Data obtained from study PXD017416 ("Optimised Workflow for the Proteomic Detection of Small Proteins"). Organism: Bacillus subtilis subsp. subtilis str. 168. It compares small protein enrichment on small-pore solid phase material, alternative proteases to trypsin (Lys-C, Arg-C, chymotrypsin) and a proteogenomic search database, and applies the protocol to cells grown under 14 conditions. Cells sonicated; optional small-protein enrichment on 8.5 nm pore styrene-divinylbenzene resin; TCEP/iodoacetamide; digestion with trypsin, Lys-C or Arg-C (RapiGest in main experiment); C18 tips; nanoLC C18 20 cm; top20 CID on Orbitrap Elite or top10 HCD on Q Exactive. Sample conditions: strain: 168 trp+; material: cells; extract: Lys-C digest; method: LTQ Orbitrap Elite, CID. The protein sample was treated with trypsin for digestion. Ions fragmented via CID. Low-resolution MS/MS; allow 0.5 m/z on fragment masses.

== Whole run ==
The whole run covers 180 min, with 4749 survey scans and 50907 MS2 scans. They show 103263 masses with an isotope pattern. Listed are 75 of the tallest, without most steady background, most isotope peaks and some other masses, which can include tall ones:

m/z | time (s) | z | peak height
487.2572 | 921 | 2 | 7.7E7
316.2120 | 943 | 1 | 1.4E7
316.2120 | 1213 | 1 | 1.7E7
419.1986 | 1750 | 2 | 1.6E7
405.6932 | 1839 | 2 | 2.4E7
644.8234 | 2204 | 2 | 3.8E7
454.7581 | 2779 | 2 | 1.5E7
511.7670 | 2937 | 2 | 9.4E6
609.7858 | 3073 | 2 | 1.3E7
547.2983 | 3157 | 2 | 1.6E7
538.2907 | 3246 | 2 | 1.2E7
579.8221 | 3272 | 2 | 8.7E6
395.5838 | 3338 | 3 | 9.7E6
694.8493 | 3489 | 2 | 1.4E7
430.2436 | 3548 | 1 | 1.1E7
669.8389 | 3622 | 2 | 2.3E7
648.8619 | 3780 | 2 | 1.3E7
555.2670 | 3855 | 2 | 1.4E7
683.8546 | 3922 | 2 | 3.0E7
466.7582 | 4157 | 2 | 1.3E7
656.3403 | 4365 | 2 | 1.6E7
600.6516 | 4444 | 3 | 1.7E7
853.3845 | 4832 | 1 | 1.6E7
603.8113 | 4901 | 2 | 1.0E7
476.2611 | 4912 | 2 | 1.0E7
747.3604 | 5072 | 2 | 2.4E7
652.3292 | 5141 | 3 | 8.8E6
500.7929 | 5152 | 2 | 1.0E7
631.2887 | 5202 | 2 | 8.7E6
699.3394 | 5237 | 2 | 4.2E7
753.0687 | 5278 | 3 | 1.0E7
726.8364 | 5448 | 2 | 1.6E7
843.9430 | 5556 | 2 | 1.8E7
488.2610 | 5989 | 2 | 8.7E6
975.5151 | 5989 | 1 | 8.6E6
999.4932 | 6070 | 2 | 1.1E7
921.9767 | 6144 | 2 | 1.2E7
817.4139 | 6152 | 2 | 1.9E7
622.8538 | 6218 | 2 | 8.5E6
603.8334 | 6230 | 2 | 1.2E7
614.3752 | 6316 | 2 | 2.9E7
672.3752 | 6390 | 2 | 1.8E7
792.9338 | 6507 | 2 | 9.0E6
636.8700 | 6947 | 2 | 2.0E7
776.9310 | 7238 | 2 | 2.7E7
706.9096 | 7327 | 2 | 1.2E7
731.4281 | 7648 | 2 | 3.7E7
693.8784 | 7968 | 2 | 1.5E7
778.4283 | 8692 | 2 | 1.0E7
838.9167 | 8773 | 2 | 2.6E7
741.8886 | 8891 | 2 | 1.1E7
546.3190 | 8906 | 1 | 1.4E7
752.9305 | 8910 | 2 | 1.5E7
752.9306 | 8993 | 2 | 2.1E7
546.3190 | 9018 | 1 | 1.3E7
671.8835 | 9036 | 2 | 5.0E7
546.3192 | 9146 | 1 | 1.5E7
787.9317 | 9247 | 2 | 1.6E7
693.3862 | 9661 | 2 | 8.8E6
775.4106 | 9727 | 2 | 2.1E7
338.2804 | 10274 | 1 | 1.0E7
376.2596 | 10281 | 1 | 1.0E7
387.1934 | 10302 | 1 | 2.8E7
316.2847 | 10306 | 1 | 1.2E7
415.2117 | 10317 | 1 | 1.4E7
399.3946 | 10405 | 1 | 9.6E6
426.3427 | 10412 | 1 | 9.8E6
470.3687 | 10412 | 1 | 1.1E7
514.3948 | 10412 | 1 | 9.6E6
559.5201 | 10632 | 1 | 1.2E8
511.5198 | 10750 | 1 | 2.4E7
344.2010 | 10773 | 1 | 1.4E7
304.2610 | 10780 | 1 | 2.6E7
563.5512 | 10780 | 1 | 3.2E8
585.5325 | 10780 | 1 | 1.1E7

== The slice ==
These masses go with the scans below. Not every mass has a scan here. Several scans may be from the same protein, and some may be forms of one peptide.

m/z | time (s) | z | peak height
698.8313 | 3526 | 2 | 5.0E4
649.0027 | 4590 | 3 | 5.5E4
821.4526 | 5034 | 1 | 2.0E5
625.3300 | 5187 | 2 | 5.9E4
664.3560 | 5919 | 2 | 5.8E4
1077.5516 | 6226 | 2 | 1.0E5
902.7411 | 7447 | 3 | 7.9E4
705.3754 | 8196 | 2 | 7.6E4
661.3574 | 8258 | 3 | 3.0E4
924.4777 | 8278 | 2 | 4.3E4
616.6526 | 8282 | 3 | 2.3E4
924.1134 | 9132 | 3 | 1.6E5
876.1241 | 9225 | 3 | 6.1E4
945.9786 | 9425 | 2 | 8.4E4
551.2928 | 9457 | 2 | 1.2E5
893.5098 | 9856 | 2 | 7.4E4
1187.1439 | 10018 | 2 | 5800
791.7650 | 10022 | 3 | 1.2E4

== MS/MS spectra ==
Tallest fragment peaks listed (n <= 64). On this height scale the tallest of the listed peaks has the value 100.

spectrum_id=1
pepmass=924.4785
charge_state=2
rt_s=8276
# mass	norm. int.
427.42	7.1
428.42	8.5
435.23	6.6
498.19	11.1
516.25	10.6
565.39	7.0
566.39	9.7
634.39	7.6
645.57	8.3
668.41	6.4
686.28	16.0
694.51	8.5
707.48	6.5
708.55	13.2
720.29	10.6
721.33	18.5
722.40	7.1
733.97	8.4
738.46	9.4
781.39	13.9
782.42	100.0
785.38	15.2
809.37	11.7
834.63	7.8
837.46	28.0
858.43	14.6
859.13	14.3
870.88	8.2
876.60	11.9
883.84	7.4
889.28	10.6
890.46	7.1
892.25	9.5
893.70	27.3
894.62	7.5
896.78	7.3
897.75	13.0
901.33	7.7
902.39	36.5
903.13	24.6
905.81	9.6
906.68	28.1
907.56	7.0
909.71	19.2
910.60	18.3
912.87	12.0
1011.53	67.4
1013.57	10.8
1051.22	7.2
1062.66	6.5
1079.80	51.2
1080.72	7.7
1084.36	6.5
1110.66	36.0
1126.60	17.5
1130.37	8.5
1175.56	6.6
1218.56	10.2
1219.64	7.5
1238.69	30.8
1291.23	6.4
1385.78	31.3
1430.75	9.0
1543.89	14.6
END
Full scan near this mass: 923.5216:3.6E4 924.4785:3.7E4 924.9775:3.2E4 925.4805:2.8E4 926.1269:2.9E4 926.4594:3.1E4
Assignment: LADYFQVTTDYLLTGK
P(correct): 99%
Also possible: n/a
Protein: HTH-type transcriptional regulator Xre (xre, P23789)
Ions assigned: 694.51 is y6, 1011.53 is y9, 1110.66 is y10, 1238.69 is y11, 1385.78 is y12, 738.46 is b6, 837.46 is b7, 1430.75 is b12, 1543.89 is b13, 859.13 is y15-H2O++, 720.29 is b6-H2O, 721.33 is b6-NH3, 435.23 is a4, 1126.60 is a10, 809.37 is y7 or a7, 722.40 is b6-NH3 isotope

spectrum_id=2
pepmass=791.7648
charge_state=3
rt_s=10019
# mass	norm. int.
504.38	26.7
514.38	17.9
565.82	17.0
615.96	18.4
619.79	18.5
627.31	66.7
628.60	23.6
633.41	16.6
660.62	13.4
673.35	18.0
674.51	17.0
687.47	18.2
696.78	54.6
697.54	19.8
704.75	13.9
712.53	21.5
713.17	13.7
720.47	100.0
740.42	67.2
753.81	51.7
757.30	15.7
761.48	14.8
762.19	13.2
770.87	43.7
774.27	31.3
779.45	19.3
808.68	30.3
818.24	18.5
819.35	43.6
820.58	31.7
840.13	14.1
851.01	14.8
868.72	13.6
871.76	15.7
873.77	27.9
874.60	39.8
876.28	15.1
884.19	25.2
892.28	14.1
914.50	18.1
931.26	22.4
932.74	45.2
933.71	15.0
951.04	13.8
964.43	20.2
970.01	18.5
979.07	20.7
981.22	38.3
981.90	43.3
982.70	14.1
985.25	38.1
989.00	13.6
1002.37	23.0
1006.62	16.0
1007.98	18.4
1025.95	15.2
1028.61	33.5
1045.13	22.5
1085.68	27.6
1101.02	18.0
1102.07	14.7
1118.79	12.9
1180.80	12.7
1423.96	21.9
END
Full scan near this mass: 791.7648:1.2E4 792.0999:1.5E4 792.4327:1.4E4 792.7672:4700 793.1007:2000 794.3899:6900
Assignment: (+43.01)-ELLDLLQLPYSIIVSEVEEK
P(correct): 85%
Also possible: n/a
Protein: dTTP/UTP pyrophosphatase (maf, Q02169)
Ions assigned: 504.38 is y4, 633.41 is y5, 720.47 is y6, 819.35 is y7, 932.74 is y8, 696.78 is y12++, 753.81 is y13++, 1101.02 is y19++, 514.38 is b4, 627.31 is b5, 740.42 is b6, 985.25 is b17++, 914.50 is y8-H2O, 964.43 is b8-NH3, 712.53 is b12-H2O++ or a6, 933.71 is y8 isotope

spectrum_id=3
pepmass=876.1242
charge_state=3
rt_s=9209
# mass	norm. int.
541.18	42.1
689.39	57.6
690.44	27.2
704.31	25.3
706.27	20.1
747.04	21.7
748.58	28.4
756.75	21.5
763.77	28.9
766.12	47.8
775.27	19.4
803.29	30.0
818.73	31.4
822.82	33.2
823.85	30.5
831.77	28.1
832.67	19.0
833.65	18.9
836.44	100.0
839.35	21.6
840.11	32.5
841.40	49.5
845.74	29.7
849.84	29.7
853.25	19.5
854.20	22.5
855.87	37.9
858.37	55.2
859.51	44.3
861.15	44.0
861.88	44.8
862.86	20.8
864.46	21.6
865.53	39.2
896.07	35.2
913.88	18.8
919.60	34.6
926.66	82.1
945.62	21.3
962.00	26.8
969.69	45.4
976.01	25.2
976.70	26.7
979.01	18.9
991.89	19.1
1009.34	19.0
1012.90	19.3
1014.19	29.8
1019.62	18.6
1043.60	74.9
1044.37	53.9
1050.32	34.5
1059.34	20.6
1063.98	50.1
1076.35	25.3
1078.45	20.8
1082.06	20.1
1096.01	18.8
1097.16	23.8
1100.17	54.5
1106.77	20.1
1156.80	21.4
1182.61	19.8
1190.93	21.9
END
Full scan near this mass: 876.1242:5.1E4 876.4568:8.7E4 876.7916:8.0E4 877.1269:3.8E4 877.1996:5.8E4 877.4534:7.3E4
Assignment: (+43.01)-AAELIYAGIVGDTGRFLFPNTTEK
P(correct): 75%
Also possible: n/a
Protein: Bifunctional oligoribonuclease and PAP phosphatase NrnA (nrnA, O34600), if the peptide is right
Ions assigned: 689.39 is y6, 836.44 is y7, 841.40 is y15++, 926.66 is y17++, 962.00 is y18++, 1043.60 is y19++, 1100.17 is y20++, 1156.80 is y21++, 541.18 is b5, 704.31 is b6, 775.27 is b7, 945.62 is b9, 766.12 is b15++, 839.35 is b16++, 896.07 is b17++, 969.69 is b18++, 690.44 is y6 isotope

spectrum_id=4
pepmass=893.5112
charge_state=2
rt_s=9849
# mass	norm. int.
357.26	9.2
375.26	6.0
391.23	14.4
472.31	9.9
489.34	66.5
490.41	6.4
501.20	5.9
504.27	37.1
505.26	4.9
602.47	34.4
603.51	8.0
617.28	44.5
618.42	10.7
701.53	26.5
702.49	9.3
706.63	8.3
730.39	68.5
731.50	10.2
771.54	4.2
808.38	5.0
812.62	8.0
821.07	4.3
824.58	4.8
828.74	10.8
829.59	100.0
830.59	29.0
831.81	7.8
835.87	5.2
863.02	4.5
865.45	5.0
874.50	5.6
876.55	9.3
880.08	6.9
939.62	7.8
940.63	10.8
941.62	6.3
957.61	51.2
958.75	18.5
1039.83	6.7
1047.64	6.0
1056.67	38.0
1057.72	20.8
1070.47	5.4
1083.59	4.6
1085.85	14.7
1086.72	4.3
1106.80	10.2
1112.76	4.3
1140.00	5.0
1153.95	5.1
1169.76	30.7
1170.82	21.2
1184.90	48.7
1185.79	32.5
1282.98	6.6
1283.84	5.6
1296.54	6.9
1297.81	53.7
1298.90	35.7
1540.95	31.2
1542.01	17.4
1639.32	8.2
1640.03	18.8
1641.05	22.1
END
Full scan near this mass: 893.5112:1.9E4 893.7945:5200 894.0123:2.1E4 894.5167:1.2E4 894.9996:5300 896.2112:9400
Assignment: (+43.01)-EAFLLLVQQVINEVK
P(correct): 90%
Also possible: n/a
Protein: Probable flagellar assembly protein FliH (fliH, P23449)
Ions assigned: 375.26 is y3, 489.34 is y4, 602.47 is y5, 701.53 is y6, 829.59 is y7, 957.61 is y8, 1056.67 is y9, 1169.76 is y10, 1282.98 is y11, 391.23 is b3, 504.27 is b4, 617.28 is b5, 730.39 is b6, 1085.85 is b9, 1184.90 is b10, 1297.81 is b11, 1540.95 is b13, 1640.03 is b14, 357.26 is y3-H2O, 472.31 is y4-NH3, 940.63 is b8-NH3 or y8-NH3, 490.41 is y4 isotope, 505.26 is b4 isotope, 603.51 is y5 isotope, 618.42 is b5 isotope, 731.50 is b6 isotope, 830.59 is y7 isotope, 958.75 is y8 isotope, 1057.72 is y9 isotope, 1086.72 is b9 isotope, 1170.82 is y10 isotope, 1185.79 is b10 isotope, 1283.84 is y11 isotope, 1298.90 is b11 isotope, 1542.01 is b13 isotope, 1641.05 is b14 isotope

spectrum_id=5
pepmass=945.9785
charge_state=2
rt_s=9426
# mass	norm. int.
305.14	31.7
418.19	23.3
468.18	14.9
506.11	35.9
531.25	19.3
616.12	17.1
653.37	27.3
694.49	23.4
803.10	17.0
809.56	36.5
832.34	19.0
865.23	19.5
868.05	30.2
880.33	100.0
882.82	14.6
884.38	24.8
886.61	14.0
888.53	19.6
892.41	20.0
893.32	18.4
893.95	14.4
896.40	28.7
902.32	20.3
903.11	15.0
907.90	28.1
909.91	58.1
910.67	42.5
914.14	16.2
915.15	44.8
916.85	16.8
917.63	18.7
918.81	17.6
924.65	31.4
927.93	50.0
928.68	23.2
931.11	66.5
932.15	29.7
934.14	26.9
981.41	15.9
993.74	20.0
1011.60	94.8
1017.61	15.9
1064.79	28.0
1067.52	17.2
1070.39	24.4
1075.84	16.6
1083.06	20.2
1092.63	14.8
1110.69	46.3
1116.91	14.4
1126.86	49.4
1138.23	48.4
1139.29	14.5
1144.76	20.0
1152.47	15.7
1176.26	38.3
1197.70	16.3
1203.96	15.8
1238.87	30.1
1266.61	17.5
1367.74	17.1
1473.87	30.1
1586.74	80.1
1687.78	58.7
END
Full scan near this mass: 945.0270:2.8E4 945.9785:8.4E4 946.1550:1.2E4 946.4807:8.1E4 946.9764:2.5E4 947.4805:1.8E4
Compared with scan 1, this peptide measures about 43.00 Da heavier. Shared peaks include scan 1's y6, y9, y10 and y11. Moved by the same mass: scan 1's b7 to 880.33, b12 to 1473.87, b13 to 1586.74.
Assignment: (+43.01)-LADYFQVTTDYLLTGK
P(correct): 90%
Also possible: n/a
Protein: HTH-type transcriptional regulator Xre (xre, P23789)
Ions assigned: 305.14 is y3, 418.19 is y4, 531.25 is y5, 694.49 is y6, 809.56 is y7, 1011.60 is y9, 1110.69 is y10, 1238.87 is y11, 868.05 is y15++, 506.11 is b4, 653.37 is b5, 880.33 is b7, 981.41 is b8, 1197.70 is b10, 1473.87 is b12, 1586.74 is b13, 1687.78 is b14, 1092.63 is y10-H2O, 1367.74 is y12-H2O

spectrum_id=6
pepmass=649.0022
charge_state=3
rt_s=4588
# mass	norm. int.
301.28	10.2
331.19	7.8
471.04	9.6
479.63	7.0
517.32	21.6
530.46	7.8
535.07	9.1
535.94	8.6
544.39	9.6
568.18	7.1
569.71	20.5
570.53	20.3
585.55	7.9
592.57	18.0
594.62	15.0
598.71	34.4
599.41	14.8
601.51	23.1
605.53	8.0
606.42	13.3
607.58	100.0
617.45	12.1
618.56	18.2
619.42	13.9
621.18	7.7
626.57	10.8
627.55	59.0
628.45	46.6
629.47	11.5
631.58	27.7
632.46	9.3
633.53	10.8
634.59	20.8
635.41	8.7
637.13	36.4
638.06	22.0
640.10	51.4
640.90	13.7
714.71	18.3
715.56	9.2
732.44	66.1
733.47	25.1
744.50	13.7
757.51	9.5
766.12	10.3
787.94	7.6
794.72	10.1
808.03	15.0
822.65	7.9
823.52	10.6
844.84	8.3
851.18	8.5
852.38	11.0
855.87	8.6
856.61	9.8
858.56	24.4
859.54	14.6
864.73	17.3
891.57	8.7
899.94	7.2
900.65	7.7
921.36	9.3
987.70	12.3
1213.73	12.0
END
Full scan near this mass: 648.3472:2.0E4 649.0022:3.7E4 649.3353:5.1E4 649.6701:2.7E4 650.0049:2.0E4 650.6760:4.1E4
Assignment: LNRNFSPEENVQWLAK
P(correct): 99%
Also possible: n/a
Protein: dTTP/UTP pyrophosphatase (maf, Q02169)
Ions assigned: 331.19 is y3, 517.32 is y4, 744.50 is y6, 858.56 is y7, 987.70 is y8, 1213.73 is y10, 607.58 is y10++, 732.44 is b6, 479.63 is b8++, 544.39 is b9++, 601.51 is b10++, 808.03 is b13++, 864.73 is b14++, 899.94 is b15++, 592.57 is b10-H2O++, 627.55 is y5-H2O or b5-H2O, 733.47 is b6 isotope

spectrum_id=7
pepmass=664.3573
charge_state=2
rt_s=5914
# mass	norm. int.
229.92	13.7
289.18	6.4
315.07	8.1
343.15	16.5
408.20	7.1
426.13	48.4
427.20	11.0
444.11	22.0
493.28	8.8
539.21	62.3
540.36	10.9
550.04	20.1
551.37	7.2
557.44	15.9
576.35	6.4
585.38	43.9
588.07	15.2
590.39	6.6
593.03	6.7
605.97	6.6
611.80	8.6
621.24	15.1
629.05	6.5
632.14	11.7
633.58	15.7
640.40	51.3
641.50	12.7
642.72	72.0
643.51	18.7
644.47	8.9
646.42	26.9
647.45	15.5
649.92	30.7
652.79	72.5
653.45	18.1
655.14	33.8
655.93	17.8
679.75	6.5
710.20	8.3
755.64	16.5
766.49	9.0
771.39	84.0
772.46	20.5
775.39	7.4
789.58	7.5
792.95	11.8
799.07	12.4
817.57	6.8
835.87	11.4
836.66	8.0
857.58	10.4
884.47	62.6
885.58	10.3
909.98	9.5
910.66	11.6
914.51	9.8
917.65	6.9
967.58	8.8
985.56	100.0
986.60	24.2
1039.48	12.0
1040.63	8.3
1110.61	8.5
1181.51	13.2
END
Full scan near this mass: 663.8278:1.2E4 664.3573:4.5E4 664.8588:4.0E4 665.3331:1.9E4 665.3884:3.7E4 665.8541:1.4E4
Assignment: (+43.01)-DAITLMTLHAAK
P(correct): 75%
Also possible: n/a
Protein: ATP-dependent DNA helicase PcrA (pcrA, O34580), if the peptide is right
Ions assigned: 289.18 is y3, 640.40 is y6, 771.39 is y7, 884.47 is y8, 985.56 is y9, 493.28 is y9++, 550.04 is y10++, 585.38 is y11++, 229.92 is b2, 343.15 is b3, 444.11 is b4, 1039.48 is b9, 1110.61 is b10, 1181.51 is b11, 408.20 is y4-H2O, 576.35 is y11-H2O++, 315.07 is a3, 426.13 is y4 or b4-H2O, 539.21 is y5 or b5-H2O, 655.14 is precursor-H2O++, 641.50 is y6 isotope, 772.46 is y7 isotope, 885.58 is y8 isotope, 986.60 is y9 isotope, 1040.63 is b9 isotope

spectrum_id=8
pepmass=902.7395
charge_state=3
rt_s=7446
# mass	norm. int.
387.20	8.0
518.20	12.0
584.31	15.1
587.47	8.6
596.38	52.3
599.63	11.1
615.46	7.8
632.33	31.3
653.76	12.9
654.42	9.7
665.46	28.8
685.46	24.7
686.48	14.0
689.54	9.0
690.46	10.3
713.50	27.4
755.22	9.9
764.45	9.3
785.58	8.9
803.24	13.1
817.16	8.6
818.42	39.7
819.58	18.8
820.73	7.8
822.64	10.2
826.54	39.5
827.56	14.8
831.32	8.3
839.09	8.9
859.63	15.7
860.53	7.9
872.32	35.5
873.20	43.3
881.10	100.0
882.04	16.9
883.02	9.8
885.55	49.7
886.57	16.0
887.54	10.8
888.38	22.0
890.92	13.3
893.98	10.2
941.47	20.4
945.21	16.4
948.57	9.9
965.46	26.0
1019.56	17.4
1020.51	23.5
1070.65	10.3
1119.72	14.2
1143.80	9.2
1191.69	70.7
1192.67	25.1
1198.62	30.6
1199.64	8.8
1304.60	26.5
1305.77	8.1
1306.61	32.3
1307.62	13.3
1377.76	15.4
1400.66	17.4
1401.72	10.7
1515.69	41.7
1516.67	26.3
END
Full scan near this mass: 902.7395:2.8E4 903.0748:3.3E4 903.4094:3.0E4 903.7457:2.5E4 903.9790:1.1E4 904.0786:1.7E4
Assignment: unknown

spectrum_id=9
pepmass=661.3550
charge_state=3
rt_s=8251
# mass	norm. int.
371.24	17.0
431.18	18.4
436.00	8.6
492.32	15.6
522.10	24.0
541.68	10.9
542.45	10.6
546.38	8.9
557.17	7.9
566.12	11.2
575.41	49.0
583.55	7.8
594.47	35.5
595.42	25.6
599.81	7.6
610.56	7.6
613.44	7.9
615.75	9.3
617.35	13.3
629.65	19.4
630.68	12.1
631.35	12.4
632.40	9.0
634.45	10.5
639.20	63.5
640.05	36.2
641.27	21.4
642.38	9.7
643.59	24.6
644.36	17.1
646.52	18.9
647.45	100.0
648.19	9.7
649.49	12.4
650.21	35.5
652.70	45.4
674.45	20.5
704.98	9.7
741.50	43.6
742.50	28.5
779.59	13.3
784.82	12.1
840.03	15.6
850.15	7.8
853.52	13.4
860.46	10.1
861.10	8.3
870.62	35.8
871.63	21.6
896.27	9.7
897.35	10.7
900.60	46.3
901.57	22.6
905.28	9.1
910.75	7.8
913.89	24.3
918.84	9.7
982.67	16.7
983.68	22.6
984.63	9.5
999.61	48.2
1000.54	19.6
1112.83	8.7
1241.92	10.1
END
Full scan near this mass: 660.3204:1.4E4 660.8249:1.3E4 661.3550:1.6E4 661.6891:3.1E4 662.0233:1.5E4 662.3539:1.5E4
Assignment: (+43.01)-LFDRVPEVLEFYQRK
P(correct): 85%
Also possible: n/a
Protein: ATP-dependent DNA helicase PcrA (pcrA, O34580)
Ions assigned: 594.47 is y4, 741.50 is y5, 870.62 is y6, 436.00 is y6++, 983.68 is y7, 840.03 is y13++, 913.89 is y14++, 575.41 is b4, 674.45 is b5, 900.60 is b7, 999.61 is b8, 1112.83 is b9, 557.17 is b9++, 918.84 is b14++, 853.52 is y6-NH3, 871.63 is y6 isotope, 901.57 is b7 isotope, 984.63 is y7 isotope, 1000.54 is b8 isotope

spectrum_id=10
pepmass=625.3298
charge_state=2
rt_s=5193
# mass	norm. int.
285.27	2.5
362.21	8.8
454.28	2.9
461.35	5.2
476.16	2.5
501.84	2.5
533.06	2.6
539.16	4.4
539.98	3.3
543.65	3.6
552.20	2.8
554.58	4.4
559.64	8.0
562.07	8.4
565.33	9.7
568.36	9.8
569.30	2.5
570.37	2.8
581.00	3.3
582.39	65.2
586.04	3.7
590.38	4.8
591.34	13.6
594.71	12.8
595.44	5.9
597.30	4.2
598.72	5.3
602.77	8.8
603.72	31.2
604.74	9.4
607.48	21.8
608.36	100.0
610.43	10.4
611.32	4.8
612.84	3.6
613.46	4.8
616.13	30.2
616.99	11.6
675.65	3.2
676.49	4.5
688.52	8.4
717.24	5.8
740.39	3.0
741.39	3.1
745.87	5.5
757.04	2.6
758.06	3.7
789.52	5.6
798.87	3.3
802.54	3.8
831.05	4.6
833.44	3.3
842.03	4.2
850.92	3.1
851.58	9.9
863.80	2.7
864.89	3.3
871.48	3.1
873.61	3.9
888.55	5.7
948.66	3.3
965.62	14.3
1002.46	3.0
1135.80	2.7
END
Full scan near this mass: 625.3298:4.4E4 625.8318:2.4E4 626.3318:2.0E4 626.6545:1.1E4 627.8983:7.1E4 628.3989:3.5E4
Assignment: (+43.01)-AGLNYNIVGGTK
P(correct): 85%
Also possible: n/a
Protein: ATP-dependent DNA helicase PcrA (pcrA, O34580)
Ions assigned: 362.21 is y4, 461.35 is y5, 688.52 is y7, 851.58 is y8, 965.62 is y9, 1135.80 is y11, 568.36 is y11++, 285.27 is b3, 676.49 is b6, 789.52 is b7, 888.55 is b8, 948.66 is y9-NH3, 871.48 is b8-NH3, 616.13 is precursor-H2O++

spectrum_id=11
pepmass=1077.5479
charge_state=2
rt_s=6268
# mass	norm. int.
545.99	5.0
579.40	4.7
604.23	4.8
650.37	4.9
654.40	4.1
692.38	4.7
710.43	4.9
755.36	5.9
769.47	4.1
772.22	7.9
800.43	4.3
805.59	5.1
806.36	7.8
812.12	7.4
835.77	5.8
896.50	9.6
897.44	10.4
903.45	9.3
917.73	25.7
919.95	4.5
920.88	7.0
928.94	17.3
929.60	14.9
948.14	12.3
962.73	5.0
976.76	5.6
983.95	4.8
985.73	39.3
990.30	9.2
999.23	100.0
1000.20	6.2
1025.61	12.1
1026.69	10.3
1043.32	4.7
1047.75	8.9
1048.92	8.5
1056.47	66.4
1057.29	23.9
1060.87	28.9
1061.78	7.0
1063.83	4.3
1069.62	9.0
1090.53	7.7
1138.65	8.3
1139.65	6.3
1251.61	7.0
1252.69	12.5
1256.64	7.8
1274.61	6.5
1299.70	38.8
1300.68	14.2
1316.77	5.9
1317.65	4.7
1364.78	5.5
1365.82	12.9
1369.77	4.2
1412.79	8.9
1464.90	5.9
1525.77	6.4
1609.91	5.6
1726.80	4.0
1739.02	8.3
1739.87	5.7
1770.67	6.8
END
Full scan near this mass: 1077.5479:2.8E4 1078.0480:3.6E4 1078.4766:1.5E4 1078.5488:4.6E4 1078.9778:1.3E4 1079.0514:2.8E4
Assignment: (+43.01)-DYPNASVILLEQNYRSTK
P(correct): 35%
Also possible: n/a
Protein: ATP-dependent DNA helicase PcrA (pcrA, O34580), if the peptide is right
Ions assigned: 654.40 is y5, 896.50 is y7, 1025.61 is y8, 1138.65 is y9, 1251.61 is y10, 1364.78 is y11, 604.23 is b5, 903.45 is b8, 1369.77 is b12-NH3, 1139.65 is y9 isotope

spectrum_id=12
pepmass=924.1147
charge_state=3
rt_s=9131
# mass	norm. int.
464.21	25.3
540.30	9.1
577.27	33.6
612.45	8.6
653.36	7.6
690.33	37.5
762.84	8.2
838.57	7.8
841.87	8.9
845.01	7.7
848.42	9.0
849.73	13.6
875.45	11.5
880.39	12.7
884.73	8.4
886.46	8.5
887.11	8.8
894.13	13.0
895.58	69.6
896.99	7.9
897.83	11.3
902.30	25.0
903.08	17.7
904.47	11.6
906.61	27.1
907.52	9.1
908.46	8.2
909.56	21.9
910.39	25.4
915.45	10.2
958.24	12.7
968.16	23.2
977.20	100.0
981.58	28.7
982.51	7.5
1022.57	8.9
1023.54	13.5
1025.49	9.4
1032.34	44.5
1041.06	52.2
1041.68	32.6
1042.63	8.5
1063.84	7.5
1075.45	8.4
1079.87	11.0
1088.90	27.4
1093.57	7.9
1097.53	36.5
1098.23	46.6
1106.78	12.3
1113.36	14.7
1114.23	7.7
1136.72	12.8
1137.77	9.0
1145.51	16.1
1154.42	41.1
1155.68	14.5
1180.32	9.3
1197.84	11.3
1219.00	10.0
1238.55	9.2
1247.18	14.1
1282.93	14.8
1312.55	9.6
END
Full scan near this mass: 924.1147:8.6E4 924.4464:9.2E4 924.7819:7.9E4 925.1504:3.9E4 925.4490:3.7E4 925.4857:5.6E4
Assignment: (+43.01)-YAGELIQYPFSSSELFNQLYETK
P(correct): 90%
Also possible: n/a
Protein: Bifunctional oligoribonuclease and PAP phosphatase NrnA (nrnA, O34600)
Ions assigned: 540.30 is y4, 653.36 is y5, 1155.68 is y9, 977.20 is y16++, 1041.06 is y17++, 1097.53 is y18++, 1154.42 is y19++, 1247.18 is y21++, 1282.93 is y22++, 464.21 is b4, 577.27 is b5, 690.33 is b6, 981.58 is b8, 1197.84 is b20++, 1025.49 is y8-NH3, 895.58 is y7 or y15++, 1312.55 is b11 or b22++, 982.51 is b8 isotope

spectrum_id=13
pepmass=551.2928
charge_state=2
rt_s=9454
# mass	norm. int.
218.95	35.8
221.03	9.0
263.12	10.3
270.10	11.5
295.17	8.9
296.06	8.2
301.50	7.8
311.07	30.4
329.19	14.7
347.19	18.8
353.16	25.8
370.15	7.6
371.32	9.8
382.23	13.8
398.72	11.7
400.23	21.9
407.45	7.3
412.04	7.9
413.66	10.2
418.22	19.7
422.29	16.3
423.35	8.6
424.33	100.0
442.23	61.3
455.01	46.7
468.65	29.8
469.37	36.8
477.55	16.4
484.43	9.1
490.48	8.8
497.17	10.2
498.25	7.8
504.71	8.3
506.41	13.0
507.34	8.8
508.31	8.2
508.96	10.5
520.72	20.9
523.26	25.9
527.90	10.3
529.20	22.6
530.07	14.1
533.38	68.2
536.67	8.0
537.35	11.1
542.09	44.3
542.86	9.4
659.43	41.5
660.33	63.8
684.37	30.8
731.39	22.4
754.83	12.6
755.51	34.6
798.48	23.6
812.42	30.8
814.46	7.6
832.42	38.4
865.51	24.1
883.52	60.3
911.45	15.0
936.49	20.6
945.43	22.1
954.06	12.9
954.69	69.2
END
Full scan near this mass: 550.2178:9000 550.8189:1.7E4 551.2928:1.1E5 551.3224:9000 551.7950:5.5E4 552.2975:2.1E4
Assignment: (+43.01)-LLTALEAGAAE
P(correct): 90%
Also possible: n/a
Protein: Probable flagellar assembly protein FliH (fliH, P23449)
Ions assigned: 218.95 is y2, 347.19 is y4, 418.22 is y5, 660.33 is y7, 731.39 is y8, 832.42 is y9, 945.43 is y10, 270.10 is b2, 371.32 is b3, 442.23 is b4, 684.37 is b6, 755.51 is b7, 812.42 is b8, 883.52 is b9, 329.19 is y4-H2O, 400.23 is y5-H2O, 529.20 is y6-H2O, 814.46 is y9-H2O, 353.16 is b3-H2O, 424.33 is b4-H2O, 537.35 is b5-H2O, 865.51 is b9-H2O, 936.49 is b10-H2O, 542.09 is precursor-H2O++

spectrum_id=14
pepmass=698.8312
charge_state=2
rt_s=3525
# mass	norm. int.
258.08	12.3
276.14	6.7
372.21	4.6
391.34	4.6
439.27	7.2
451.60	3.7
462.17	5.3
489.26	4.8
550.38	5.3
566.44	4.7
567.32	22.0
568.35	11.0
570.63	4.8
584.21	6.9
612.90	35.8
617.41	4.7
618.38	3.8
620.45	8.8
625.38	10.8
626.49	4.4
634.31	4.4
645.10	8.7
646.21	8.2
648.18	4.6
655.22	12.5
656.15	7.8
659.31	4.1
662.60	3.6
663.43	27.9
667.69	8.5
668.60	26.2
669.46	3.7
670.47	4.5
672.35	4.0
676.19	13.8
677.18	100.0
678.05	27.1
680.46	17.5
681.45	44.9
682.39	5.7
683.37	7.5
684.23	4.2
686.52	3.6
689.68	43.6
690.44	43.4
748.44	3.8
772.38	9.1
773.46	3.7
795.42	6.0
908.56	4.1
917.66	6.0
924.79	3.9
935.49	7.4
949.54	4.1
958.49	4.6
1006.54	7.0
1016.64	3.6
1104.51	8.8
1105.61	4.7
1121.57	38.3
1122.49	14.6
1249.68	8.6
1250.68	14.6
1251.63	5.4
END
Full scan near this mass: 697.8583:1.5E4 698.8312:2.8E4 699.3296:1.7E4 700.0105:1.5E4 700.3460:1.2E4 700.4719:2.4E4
Assignment: (+43.01)-EC(+57.02)RLGIYADEK
P(correct): 45%
Also possible: n/a
Protein: Probable flagellar assembly protein FliH (fliH, P23449), if the peptide is right
Ions assigned: 276.14 is y2, 391.34 is y3, 462.17 is y4, 625.38 is y5, 795.42 is y7, 908.56 is y8, 612.90 is y10++, 489.26 is b3, 659.31 is b5, 772.38 is b6, 935.49 is b7, 1006.54 is b8, 1121.57 is b9, 1250.68 is b10, 258.08 is y2-H2O, 584.21 is b4-H2O, 1104.51 is b9-NH3, 689.68 is precursor-H2O++, 626.49 is y5 isotope, 773.46 is b6 isotope, 1105.61 is b9-NH3 isotope, 1122.49 is b9 isotope, 1251.63 is b10 isotope

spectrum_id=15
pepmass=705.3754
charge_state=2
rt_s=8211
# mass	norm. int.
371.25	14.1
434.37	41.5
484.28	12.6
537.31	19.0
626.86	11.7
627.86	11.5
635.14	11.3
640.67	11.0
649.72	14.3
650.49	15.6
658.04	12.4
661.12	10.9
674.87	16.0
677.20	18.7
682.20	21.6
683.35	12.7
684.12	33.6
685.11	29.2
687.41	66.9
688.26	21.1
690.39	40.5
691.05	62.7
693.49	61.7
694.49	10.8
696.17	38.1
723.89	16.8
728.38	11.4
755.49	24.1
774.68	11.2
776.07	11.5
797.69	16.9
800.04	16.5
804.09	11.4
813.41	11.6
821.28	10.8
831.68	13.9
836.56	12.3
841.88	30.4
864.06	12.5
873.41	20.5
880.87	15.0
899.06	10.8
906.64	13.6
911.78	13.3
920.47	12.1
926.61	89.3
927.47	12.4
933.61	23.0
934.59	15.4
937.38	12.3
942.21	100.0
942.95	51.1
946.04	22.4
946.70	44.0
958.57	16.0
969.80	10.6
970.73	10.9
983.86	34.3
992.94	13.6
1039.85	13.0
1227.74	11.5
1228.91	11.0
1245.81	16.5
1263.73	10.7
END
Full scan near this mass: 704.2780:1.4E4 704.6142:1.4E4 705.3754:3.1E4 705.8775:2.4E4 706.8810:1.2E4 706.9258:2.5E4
Assignment: (+43.01)-QQAIEFINYLK
P(correct): 90%
Also possible: n/a
Protein: HTH-type transcriptional regulator Xre (xre, P23789)
Ions assigned: 537.31 is y4, 650.49 is y5, 797.69 is y6, 926.61 is y7, 371.25 is b3, 484.28 is b4, 873.41 is b7, 1263.73 is b10, 696.17 is precursor-H2O++, 927.47 is y7 isotope

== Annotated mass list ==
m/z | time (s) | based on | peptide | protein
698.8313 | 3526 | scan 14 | (+43.01)-EC(+57.02)RLGIYADEK (only a guess) | fliH, if the peptide is right
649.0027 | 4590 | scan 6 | LNRNFSPEENVQWLAK | maf
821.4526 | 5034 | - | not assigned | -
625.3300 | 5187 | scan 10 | (+43.01)-AGLNYNIVGGTK | pcrA
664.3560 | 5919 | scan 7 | (+43.01)-DAITLMTLHAAK (uncertain) | pcrA, if the peptide is right
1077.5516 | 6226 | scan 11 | (+43.01)-DYPNASVILLEQNYRSTK (only a guess) | pcrA, if the peptide is right
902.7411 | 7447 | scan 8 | not assigned | -
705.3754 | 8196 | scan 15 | (+43.01)-QQAIEFINYLK | xre
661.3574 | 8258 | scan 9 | (+43.01)-LFDRVPEVLEFYQRK | pcrA
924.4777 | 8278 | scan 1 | LADYFQVTTDYLLTGK | xre
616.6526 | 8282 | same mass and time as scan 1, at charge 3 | LADYFQVTTDYLLTGK | xre
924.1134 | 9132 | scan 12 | (+43.01)-YAGELIQYPFSSSELFNQLYETK | nrnA
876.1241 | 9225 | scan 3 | (+43.01)-AAELIYAGIVGDTGRFLFPNTTEK (uncertain) | nrnA, if the peptide is right
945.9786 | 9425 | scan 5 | (+43.01)-LADYFQVTTDYLLTGK | xre
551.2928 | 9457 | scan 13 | (+43.01)-LLTALEAGAAE | fliH
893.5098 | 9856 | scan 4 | (+43.01)-EAFLLLVQQVINEVK | fliH
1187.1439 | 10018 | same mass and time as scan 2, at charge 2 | (+43.01)-ELLDLLQLPYSIIVSEVEEK | maf
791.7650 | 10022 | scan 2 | (+43.01)-ELLDLLQLPYSIIVSEVEEK | maf

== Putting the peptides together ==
- Scans 1, 5 and 15: 2 peptides of HTH-type transcriptional regulator Xre (xre, P23789). These scans cover residues 47-62 and 92-102 of its 113 residues.
- Scans 2 and 6: 2 peptides of dTTP/UTP pyrophosphatase (maf, Q02169). These scans cover residues 16-51 of its 189 residues.
- Scans 4 and 13: 2 peptides of Probable flagellar assembly protein FliH (fliH, P23449). These scans cover residues 113-127 and 198-208 of its 208 residues. Scan 14 may belong here too.
- Scans 9 and 10: 2 peptides of ATP-dependent DNA helicase PcrA (pcrA, O34580). These scans cover residues 202-216 and 374-385 of its 739 residues. Scans 7 and 11 may belong here too.